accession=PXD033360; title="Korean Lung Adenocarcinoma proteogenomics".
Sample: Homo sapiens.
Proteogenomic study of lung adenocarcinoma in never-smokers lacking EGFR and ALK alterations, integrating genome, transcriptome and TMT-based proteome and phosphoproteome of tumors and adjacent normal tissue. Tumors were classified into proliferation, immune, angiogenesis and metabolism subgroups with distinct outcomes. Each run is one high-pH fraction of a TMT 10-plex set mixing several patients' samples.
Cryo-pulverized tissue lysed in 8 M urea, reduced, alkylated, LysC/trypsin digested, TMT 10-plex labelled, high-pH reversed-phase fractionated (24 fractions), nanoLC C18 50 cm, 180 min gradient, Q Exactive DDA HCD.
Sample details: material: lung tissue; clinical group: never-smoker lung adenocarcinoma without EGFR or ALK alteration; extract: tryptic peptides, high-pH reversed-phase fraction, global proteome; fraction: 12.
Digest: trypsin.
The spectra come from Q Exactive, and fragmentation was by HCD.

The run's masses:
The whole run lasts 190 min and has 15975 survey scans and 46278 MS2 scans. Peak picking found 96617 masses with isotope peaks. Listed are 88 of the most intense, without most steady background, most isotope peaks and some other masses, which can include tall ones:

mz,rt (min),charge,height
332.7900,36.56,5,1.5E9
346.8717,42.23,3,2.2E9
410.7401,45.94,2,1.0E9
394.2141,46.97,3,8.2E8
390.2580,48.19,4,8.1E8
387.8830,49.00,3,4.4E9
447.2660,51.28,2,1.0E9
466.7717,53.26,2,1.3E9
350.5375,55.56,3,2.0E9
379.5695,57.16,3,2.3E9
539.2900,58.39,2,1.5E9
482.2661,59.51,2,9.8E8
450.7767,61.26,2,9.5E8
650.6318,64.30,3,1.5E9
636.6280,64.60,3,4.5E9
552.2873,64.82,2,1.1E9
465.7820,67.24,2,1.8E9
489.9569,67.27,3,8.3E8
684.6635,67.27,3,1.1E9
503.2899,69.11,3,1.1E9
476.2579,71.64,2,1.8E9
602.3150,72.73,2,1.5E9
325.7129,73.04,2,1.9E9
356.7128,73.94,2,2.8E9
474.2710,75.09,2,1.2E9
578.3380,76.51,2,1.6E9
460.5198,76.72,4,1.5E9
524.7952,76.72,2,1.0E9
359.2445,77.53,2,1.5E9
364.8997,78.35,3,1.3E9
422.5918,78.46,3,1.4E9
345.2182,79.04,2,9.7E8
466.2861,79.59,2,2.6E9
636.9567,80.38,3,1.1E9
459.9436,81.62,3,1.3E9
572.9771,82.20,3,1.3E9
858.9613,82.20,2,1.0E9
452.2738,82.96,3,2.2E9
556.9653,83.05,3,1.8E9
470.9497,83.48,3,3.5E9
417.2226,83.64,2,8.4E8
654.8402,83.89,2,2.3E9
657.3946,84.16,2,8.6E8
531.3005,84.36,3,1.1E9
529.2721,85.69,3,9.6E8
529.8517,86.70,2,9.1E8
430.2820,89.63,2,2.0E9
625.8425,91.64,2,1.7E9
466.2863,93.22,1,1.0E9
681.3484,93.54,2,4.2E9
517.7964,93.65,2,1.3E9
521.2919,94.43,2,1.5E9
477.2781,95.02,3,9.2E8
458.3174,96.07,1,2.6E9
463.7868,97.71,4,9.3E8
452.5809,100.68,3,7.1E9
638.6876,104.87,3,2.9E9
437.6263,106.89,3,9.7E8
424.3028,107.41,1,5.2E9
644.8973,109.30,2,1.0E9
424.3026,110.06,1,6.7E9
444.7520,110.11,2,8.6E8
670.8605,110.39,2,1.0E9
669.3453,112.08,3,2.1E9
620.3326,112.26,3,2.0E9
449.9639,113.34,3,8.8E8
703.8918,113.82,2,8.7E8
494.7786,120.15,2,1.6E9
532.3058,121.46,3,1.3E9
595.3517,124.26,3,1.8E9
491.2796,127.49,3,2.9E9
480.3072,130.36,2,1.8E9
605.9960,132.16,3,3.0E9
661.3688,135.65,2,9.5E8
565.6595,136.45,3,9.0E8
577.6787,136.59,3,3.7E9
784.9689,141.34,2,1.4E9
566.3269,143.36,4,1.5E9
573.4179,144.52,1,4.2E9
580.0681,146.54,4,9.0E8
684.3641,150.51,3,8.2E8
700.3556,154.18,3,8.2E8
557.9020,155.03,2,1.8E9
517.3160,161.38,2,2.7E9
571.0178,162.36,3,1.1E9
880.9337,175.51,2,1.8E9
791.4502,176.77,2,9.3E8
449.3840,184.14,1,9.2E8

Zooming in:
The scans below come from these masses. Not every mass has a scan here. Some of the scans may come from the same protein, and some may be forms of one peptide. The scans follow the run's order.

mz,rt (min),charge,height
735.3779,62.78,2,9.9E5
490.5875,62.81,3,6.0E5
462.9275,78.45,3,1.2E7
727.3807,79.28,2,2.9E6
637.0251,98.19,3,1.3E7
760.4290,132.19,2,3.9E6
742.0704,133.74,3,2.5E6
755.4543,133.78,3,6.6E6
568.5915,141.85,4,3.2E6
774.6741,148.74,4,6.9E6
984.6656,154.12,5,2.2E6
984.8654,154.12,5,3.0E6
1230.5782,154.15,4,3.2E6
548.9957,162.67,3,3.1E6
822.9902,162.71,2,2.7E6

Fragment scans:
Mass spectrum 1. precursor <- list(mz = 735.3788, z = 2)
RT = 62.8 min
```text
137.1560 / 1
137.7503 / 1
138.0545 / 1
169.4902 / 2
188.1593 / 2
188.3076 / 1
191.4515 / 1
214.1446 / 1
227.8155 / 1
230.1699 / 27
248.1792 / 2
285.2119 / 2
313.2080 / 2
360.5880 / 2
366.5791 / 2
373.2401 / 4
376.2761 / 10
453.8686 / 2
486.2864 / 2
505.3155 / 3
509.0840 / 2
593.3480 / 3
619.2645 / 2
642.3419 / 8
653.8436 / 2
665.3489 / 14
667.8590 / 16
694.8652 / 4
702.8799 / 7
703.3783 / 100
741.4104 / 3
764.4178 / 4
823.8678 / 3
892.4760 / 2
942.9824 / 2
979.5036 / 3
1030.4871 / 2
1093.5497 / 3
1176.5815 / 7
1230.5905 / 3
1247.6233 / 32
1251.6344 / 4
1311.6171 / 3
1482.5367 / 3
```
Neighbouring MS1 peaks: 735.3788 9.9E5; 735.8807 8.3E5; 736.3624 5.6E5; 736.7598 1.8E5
Candidate: (+229.16)-M(+15.99)NSQVC(+57.02)EK(+229.16)
Probability correct: 90%
Runners-up: none close
Ion assignments:
  703.3783 prec-CH4SO^2+
  230.1699 cleaved tag
  665.3489 y3
  376.2761 y1
  642.3419 b4-CH4SO
  764.4178 y4
  1093.5497 y7
  505.3155 y2
  741.4104 b5-CH4SO
  979.5036 y6
  1030.4871 b7-CH4SO
  892.4760 y5

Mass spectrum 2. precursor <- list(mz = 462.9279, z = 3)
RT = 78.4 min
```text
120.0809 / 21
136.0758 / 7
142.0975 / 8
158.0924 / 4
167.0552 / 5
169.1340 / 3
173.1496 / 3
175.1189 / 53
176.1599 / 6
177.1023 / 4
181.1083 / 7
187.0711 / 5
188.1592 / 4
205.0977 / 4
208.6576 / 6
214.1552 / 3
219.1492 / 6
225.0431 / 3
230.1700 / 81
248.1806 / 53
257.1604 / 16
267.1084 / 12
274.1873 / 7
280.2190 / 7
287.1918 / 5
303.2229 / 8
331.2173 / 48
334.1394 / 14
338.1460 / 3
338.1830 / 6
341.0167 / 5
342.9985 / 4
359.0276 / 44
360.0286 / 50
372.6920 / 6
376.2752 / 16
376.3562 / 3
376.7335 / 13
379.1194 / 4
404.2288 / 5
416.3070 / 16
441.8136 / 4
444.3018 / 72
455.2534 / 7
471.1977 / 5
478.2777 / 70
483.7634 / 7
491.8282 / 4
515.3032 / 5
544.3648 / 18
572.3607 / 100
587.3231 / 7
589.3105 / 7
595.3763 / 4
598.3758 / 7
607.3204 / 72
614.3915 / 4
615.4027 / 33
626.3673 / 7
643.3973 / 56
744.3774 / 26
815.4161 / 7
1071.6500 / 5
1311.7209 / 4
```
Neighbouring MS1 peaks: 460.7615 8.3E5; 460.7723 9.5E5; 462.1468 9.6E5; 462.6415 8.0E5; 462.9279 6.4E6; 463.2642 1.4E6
Candidate: (+229.16)-TIQAHEGFVR
Probability correct: 99%
Runners-up: none close
Ion assignments:
  572.3607 b3
  230.1700 cleaved tag
  444.3018 b2
  607.3204 y5
  478.2777 y4
  643.3973 b4
  175.1189 y1
  331.2173 b1
  615.4027 a4
  744.3774 y6
  120.0809 immonium F
  544.3648 a3
  257.1604 y2-NH3
  416.3070 a2
  334.1394 EGF internal
  267.1084 HE internal
  303.2229 a1
  815.4161 y7
  274.1873 y2
  626.3673 b4-NH3
  455.2534 b6^2+
  483.7634 b7^2+
  589.3105 y5-H2O
  372.6920 y6^2+
  471.1977 HEGF internal
  404.2288 y3-NH3
  187.0711 EG internal
  158.0924 y1-NH3
  177.1023 GF-CO internal
  205.0977 GF internal
  338.1460 AHE internal

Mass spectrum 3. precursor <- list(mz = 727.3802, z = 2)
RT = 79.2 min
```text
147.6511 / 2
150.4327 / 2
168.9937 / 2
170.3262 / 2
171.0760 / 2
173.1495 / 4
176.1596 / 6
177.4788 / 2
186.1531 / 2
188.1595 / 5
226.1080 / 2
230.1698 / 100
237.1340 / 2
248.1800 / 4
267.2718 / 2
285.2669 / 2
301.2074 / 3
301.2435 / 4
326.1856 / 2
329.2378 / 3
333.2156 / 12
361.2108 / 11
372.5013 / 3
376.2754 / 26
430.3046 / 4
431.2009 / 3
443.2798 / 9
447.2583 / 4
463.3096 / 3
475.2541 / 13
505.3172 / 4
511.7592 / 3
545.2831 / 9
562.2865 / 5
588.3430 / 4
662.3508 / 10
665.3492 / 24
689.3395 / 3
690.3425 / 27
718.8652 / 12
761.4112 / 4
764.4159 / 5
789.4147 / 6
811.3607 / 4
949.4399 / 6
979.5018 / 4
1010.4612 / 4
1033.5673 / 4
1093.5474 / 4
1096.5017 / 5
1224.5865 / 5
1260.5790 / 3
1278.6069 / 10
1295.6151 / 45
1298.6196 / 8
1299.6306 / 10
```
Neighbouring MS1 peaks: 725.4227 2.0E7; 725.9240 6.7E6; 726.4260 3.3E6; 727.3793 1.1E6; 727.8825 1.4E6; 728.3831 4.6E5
Against scan 1, this peptide measures about 16.00 Da lighter. Recurring here: scan 1's y1, y2, y3, y4, y6 and y7.
Candidate: (+229.16)-MNSQVC(+57.02)EK(+229.16)
Probability correct: 99%
Runners-up: none close
Ion assignments:
  230.1698 cleaved tag
  690.3425 b4
  376.2754 y1
  665.3492 y3
  475.2541 b2
  333.2156 a1
  718.8652 prec-NH3^2+
  361.2108 b1
  662.3508 a4
  789.4147 b5
  949.4399 b6
  764.4159 y4
  562.2865 b3
  761.4112 a5
  505.3172 y2
  447.2583 a2
  979.5018 y6
  1093.5474 y7

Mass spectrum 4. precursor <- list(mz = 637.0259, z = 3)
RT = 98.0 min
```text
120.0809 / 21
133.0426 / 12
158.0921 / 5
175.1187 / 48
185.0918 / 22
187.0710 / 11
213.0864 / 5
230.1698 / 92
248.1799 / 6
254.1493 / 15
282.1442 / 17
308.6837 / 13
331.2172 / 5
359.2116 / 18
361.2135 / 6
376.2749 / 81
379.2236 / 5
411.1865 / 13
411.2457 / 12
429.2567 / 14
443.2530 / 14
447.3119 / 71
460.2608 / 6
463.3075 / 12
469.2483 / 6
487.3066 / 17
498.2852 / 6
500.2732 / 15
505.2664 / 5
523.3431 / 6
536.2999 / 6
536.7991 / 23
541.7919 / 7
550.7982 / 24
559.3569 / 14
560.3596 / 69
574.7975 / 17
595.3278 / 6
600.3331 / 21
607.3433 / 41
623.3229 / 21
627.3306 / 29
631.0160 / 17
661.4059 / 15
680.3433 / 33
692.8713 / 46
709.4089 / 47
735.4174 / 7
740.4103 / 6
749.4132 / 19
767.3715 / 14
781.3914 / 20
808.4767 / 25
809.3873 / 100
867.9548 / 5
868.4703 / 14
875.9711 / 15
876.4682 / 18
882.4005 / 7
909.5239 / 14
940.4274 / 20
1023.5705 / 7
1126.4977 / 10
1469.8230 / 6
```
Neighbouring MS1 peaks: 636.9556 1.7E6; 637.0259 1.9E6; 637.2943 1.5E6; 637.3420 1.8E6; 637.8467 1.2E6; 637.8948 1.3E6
Candidate: (+229.16)-ERELQNTVANLHVR as its M+1 isotope
Probability correct: 99%
Runners-up: none close
Ion assignments:
  230.1698 cleaved tag
  175.1187 y1
  709.4089 y6
  692.8713 b10^2+
  627.3306 b3-NH3
  808.4767 y7
  550.7982 b7^2+
  600.3331 b8^2+
  749.4132 b11^2+
  359.2116 b1
  631.0160 prec-NH3^3+
  500.2732 b6^2+
  443.2530 b5^2+
  868.4703 b5-NH3
  909.5239 y8
  411.2457 y3
  1023.5705 y9
  541.7919 b7-H2O^2+
  498.2852 b2-NH3
  740.4103 b4-NH3
  379.2236 b4^2+
  158.0921 y1-NH3
  331.2172 a1

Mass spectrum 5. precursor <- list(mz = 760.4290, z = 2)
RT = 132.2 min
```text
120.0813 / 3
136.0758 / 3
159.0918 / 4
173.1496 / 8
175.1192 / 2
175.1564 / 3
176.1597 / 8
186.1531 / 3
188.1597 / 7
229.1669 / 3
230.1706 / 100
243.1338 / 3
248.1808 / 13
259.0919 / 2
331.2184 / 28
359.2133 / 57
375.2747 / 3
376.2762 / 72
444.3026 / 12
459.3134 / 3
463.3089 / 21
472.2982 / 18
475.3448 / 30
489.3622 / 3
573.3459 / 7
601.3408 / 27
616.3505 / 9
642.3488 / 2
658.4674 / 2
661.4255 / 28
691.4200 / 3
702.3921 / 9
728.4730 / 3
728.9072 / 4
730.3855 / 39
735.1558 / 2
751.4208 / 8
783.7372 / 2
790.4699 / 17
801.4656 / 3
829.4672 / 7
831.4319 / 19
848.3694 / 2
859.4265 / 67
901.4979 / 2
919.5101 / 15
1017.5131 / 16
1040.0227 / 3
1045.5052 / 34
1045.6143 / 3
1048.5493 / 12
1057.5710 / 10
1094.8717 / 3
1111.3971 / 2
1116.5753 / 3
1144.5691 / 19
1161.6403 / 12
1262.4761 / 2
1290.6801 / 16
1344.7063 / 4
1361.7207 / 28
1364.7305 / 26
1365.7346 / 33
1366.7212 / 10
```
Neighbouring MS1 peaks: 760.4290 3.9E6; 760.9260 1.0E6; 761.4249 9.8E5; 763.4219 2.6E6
Candidate: (+229.16)-ELEEEWVK(+229.16)
Probability correct: 90%
Runners-up: none close
Ion assignments:
  230.1706 cleaved tag
  376.2762 y1
  859.4265 b5
  359.2133 b1
  730.3855 b4
  1045.5052 b6
  475.3448 y2
  661.4255 y3
  331.2184 a1
  601.3408 b3
  1144.5691 b7
  831.4319 a5
  472.2982 b2
  790.4699 y4
  1017.5131 a6
  919.5101 y5
  1161.6403 y7
  444.3026 a2
  1048.5493 y6
  702.3921 a4
  751.4208 prec-H2O^2+
  573.3459 a3
  159.0918 immonium W
  243.1338 LE internal
  1116.5753 a7
  259.0919 EE internal
  901.4979 y5-H2O

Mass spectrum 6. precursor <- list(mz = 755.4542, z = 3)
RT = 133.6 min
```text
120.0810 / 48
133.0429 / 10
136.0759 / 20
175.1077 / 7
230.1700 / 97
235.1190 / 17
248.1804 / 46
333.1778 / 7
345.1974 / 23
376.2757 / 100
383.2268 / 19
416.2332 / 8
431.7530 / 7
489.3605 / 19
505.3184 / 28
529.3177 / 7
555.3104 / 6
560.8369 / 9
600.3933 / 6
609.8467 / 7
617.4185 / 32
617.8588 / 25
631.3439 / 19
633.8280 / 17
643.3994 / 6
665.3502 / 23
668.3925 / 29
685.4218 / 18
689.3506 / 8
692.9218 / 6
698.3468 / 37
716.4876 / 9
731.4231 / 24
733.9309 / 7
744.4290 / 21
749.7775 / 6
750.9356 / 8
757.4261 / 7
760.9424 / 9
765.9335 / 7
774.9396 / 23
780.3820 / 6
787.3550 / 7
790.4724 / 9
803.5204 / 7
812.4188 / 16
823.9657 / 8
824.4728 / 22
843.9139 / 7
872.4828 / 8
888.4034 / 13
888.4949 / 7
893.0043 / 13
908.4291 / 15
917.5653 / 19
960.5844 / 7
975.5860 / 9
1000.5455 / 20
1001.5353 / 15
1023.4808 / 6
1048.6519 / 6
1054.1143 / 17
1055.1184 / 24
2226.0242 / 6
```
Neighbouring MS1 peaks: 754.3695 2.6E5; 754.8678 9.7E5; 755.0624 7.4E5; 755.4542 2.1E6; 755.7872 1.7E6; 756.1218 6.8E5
Candidate: (+229.16)-DALRPPLQNINSVQLK(+229.16)
Probability correct: 99%
Runners-up: none close
Ion assignments:
  376.2757 y1
  230.1700 cleaved tag
  617.4185 y3
  668.3925 b4-NH3
  617.8588 b9^2+
  731.4231 b11^2+
  345.1974 b1
  774.9396 b12^2+
  824.4728 b13^2+
  383.2268 b5-NH3^2+
  917.5653 y6
  489.3605 y2
  685.4218 b4
  716.4876 y4
  560.8369 b8^2+
  790.4724 y12^2+
  975.5860 b7-NH3
  416.2332 b2
  888.4949 b14^2+
  803.5204 y5
  765.9335 b12-H2O^2+
  431.7530 b6-NH3^2+
  960.5844 y15^2+
  529.3177 b3
  749.7775 prec-NH3^3+
  600.3933 y3-NH3

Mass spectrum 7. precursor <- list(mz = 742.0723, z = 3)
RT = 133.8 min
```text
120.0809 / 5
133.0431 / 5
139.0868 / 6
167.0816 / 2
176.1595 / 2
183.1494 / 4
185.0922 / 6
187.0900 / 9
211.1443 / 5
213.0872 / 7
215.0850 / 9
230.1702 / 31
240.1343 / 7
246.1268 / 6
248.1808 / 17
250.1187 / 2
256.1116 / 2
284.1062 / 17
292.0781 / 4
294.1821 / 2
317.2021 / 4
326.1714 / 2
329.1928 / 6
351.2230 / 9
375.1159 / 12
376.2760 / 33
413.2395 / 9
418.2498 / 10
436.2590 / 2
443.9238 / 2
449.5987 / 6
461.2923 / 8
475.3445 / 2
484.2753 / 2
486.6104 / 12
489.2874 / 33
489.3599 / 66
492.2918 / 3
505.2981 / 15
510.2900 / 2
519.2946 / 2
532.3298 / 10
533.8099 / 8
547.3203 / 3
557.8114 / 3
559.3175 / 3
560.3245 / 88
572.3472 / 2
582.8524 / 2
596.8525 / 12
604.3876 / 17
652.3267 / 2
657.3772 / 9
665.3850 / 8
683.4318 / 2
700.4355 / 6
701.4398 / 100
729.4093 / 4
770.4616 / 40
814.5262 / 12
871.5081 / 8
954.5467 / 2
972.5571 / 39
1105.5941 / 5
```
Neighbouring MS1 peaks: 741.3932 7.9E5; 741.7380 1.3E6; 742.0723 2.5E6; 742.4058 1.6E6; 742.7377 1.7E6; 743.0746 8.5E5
Candidate: (+229.16)-STAAPLTM(+15.99)TMC(+57.02)LPDLK(+229.16)
Probability correct: 80%
Runners-up: other [20%]
Ion assignments:
  701.4398 y4
  560.3245 b4
  489.3599 y2
  770.4616 b6
  489.2874 b3
  376.2760 y1
  230.1702 cleaved tag
  604.3876 y3
  814.5262 y5
  532.3298 a4
  418.2498 b2
  657.3772 b5
  351.2230 y4^2+
  461.2923 a3
  871.5081 b7
  240.1343 AAP internal
  213.0872 PD internal
  185.0922 PD-CO internal
  1105.5941 y7
  133.0431 immonium C(cam)
  211.1443 PL internal
  317.2021 b1
  292.0781 MC(+57.02) internal
  183.1494 PL-CO internal
  954.5467 b8-CH4SO
  326.1714 LPD internal
  683.4318 y4-H2O
  294.1821 y3-NH3^2+

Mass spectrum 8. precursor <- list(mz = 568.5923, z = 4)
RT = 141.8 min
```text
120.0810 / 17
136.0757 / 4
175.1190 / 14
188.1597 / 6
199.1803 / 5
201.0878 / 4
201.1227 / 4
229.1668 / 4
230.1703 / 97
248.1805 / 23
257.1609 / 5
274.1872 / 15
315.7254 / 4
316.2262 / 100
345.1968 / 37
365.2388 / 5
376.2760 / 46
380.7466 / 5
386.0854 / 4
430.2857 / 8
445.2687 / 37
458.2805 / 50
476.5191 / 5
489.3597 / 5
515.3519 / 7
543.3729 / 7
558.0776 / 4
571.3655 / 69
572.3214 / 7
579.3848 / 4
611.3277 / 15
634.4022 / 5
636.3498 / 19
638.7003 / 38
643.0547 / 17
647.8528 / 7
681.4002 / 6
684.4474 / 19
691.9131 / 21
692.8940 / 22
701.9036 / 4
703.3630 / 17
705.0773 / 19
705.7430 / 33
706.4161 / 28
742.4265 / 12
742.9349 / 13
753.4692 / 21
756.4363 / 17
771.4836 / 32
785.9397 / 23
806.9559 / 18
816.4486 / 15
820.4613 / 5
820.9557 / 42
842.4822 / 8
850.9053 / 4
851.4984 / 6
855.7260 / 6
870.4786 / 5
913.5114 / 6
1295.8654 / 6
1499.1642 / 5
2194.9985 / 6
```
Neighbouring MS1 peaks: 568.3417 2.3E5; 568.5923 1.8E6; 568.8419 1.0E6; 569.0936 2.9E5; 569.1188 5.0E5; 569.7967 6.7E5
Candidate: (+229.16)-DLILSVLQRDEEVRK(+229.16)
Probability correct: 99%
Runners-up: none close
Ion assignments:
  316.2262 y3^2+
  230.1703 cleaved tag
  571.3655 b3
  458.2805 b2
  376.2760 y1
  820.9557 b12^2+
  445.2687 y5^2+
  345.1968 b1
  771.4836 b5
  785.9397 y11-NH3^2+
  692.8940 y9-NH3^2+
  691.9131 b10^2+
  753.4692 b5-H2O
  684.4474 b4
  636.3498 y8-NH3^2+
  756.4363 b11^2+
  643.0547 y14^3+
  742.9349 y10-NH3^2+ 13C
  742.4265 y10-NH3^2+
  430.2857 a2
  842.4822 y12-NH3^2+
  543.3729 a3
  572.3214 y7-NH3^2+
  515.3519 y2-NH3
  380.7466 y4^2+
  634.4022 b9^2+
  201.1227 LS internal

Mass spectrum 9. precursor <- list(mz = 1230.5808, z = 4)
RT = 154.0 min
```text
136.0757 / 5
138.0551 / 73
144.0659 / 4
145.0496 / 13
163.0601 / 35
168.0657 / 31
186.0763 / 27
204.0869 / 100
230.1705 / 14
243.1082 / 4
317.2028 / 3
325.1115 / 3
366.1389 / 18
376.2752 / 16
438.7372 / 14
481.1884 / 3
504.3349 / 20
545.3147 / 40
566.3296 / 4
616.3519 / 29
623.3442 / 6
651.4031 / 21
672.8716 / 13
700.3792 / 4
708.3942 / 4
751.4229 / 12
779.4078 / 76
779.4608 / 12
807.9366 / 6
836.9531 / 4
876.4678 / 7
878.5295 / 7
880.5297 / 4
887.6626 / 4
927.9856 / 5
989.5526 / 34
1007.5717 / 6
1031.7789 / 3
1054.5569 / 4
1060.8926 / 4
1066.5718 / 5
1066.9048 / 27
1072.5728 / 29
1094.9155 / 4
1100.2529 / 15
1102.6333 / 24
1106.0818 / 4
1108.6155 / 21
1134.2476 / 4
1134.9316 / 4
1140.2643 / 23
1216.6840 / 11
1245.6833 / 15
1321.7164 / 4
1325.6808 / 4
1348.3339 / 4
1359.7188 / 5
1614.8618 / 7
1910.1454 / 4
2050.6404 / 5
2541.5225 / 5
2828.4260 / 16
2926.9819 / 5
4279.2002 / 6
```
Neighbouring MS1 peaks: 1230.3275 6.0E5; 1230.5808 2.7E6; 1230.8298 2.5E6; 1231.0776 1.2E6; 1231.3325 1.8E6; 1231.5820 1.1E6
Candidate: (+229.16)-SLDAYPILNQAQALEN(+1702.58)HTEVQFQK(+229.16) as its M+1 isotope
Probability correct: 90%
Runners-up: none close
Ion assignments:
  204.0869 ox HexNAc
  779.4078 b5
  138.0551 ox HexNAc fragment
  545.3147 b3
  989.5526 b7
  168.0657 ox HexNAc-2H2O
  616.3519 b4
  1072.5728 Y0^3+
  186.0763 ox HexNAc-H2O
  1102.6333 b8
  1140.2643 Y1^3+
  651.4031 y3
  1108.6155 y7
  504.3349 y2
  366.1389 ox HexHexNAc
  376.2752 y1
  1245.6833 y8
  230.1705 cleaved tag
  779.4608 y4
  751.4229 a5
  1216.6840 b9
  876.4678 b6
  878.5295 y5
  1614.8618 b13
  623.3442 y8^2+
  1007.5717 y6
  927.9856 y14-NH3^2+
  1359.7188 y9
  136.0757 immonium Y
  243.1082 NQ internal
  566.3296 PILNQ internal
  144.0659 ox HexNAc fragment
  836.9531 y12^2+
  1054.5569 b17^2+
  317.2028 b1

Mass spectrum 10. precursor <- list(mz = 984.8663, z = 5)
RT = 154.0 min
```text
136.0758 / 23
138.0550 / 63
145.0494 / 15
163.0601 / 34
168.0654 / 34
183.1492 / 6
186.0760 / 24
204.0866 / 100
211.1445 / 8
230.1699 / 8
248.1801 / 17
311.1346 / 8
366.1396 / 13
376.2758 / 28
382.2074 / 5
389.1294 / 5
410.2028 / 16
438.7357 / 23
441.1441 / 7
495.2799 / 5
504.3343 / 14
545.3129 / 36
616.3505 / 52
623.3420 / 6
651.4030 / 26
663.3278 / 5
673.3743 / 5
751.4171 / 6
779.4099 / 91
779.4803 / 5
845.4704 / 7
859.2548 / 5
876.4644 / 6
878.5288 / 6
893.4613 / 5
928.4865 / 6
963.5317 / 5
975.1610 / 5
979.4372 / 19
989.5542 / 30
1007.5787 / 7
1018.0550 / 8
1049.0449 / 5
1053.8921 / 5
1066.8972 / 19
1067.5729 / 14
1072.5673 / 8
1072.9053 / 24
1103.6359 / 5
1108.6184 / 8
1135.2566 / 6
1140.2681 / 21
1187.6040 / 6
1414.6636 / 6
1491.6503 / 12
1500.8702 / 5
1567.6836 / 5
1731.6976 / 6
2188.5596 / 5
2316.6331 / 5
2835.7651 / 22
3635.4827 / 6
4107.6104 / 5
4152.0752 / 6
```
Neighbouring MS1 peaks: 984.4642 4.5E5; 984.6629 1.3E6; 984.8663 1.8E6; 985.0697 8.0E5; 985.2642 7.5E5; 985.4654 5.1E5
Candidate: (+229.16)-SLDAYPILNQAQALEN(+1702.58)HTEVQFQK(+229.16) as its M+2 isotope
Probability correct: 90%
Runners-up: none close
Ion assignments:
  204.0866 ox HexNAc
  779.4099 b5
  138.0550 ox HexNAc fragment
  616.3505 b4
  545.3129 b3
  168.0654 ox HexNAc-2H2O
  989.5542 b7
  376.2758 y1
  651.4030 y3
  1072.9053 Y0^3+ 13C
  186.0760 ox HexNAc-H2O
  136.0758 immonium Y
  1140.2681 Y1^3+
  504.3343 y2
  366.1396 ox HexHexNAc
  211.1445 PI internal
  230.1699 cleaved tag
  1108.6184 y7
  1072.5673 Y0^3+
  1007.5787 y6
  876.4644 b6
  751.4171 a5
  183.1492 PI-CO internal
  878.5288 y5
  623.3420 y8^2+
  495.2799 y6-H2O^2+

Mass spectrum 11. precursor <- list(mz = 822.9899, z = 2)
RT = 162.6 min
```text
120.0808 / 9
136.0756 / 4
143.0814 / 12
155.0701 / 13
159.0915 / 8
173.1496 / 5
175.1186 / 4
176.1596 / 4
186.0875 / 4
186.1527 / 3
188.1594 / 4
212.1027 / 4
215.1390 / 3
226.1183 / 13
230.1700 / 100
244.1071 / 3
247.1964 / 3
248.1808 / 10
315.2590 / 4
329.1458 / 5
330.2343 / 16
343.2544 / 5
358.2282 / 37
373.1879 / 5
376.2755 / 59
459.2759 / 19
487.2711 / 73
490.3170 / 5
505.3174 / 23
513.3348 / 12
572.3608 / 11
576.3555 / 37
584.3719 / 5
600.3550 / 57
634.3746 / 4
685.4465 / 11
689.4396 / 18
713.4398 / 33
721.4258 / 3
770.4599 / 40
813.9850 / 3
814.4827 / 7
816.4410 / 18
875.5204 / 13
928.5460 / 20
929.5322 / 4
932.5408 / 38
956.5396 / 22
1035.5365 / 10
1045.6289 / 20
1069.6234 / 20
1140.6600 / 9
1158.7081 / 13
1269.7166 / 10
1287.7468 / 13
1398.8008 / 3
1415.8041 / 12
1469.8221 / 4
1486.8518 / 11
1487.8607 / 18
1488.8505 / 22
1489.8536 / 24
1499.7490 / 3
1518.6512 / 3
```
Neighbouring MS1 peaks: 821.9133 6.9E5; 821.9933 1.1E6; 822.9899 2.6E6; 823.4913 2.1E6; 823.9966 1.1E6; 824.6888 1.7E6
Candidate: (+229.16)-QELLGWLAEK(+229.16)
Probability correct: 99%
Runners-up: none close
Ion assignments:
  230.1700 cleaved tag
  487.2711 b2
  376.2755 y1
  600.3550 b3
  770.4599 b5
  932.5408 y6
  358.2282 b1
  576.3555 y3
  713.4398 b4
  505.3174 y2
  956.5396 b6
  1069.6234 b7
  1045.6289 y7
  928.5460 a6
  459.2759 a2
  689.4396 y4
  330.2343 a1
  1287.7468 y9
  1158.7081 y8
  875.5204 y5
  572.3608 a3
  685.4465 a4
  1140.6600 b8
  159.0915 immonium W
  814.4827 prec-NH3^2+
  244.1071 GW internal
  813.9850 prec-H2O^2+

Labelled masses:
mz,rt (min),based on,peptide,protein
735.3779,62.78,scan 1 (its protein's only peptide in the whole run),(+229.16)-M(+15.99)NSQVC(+57.02)EK(+229.16),BPI (rests on one peptide)
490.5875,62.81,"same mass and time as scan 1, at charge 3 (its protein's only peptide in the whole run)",(+229.16)-M(+15.99)NSQVC(+57.02)EK(+229.16),BPI (rests on one peptide)
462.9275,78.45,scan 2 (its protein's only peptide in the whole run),(+229.16)-TIQAHEGFVR,DCAF13 (rests on one peptide)
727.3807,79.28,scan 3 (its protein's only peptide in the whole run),(+229.16)-MNSQVC(+57.02)EK(+229.16),BPI (rests on one peptide)
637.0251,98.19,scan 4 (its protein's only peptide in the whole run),(+229.16)-ERELQNTVANLHVR as its M+1 isotope,SCAMP2 (rests on one peptide)
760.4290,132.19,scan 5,(+229.16)-ELEEEWVK(+229.16),CKAP5
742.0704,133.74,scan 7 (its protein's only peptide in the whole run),(+229.16)-STAAPLTM(+15.99)TMC(+57.02)LPDLK(+229.16) (uncertain),"POFUT1, if the peptide is right (rests on one peptide)"
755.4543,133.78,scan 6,(+229.16)-DALRPPLQNINSVQLK(+229.16),CKAP5
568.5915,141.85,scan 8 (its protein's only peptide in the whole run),(+229.16)-DLILSVLQRDEEVRK(+229.16),SYTL4 (rests on one peptide)
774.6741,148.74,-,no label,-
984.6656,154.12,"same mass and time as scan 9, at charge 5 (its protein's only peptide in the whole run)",(+229.16)-SLDAYPILNQAQALEN(+1702.58)HTEVQFQK(+229.16) as its M+1 isotope,ITGA3 (rests on one peptide)
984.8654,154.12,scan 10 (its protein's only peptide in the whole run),(+229.16)-SLDAYPILNQAQALEN(+1702.58)HTEVQFQK(+229.16) as its M+2 isotope,ITGA3 (rests on one peptide)
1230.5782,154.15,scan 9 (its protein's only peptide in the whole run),(+229.16)-SLDAYPILNQAQALEN(+1702.58)HTEVQFQK(+229.16) as its M+1 isotope,ITGA3 (rests on one peptide)
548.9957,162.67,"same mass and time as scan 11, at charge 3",(+229.16)-QELLGWLAEK(+229.16),CKAP5
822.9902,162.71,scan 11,(+229.16)-QELLGWLAEK(+229.16),CKAP5

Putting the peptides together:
- Scans 5, 6 and 11: 3 peptides of Cytoskeleton-associated protein 5 (CKAP5, Q14008). These scans cover residues 197-220 and 996-1005 of its 2032 residues.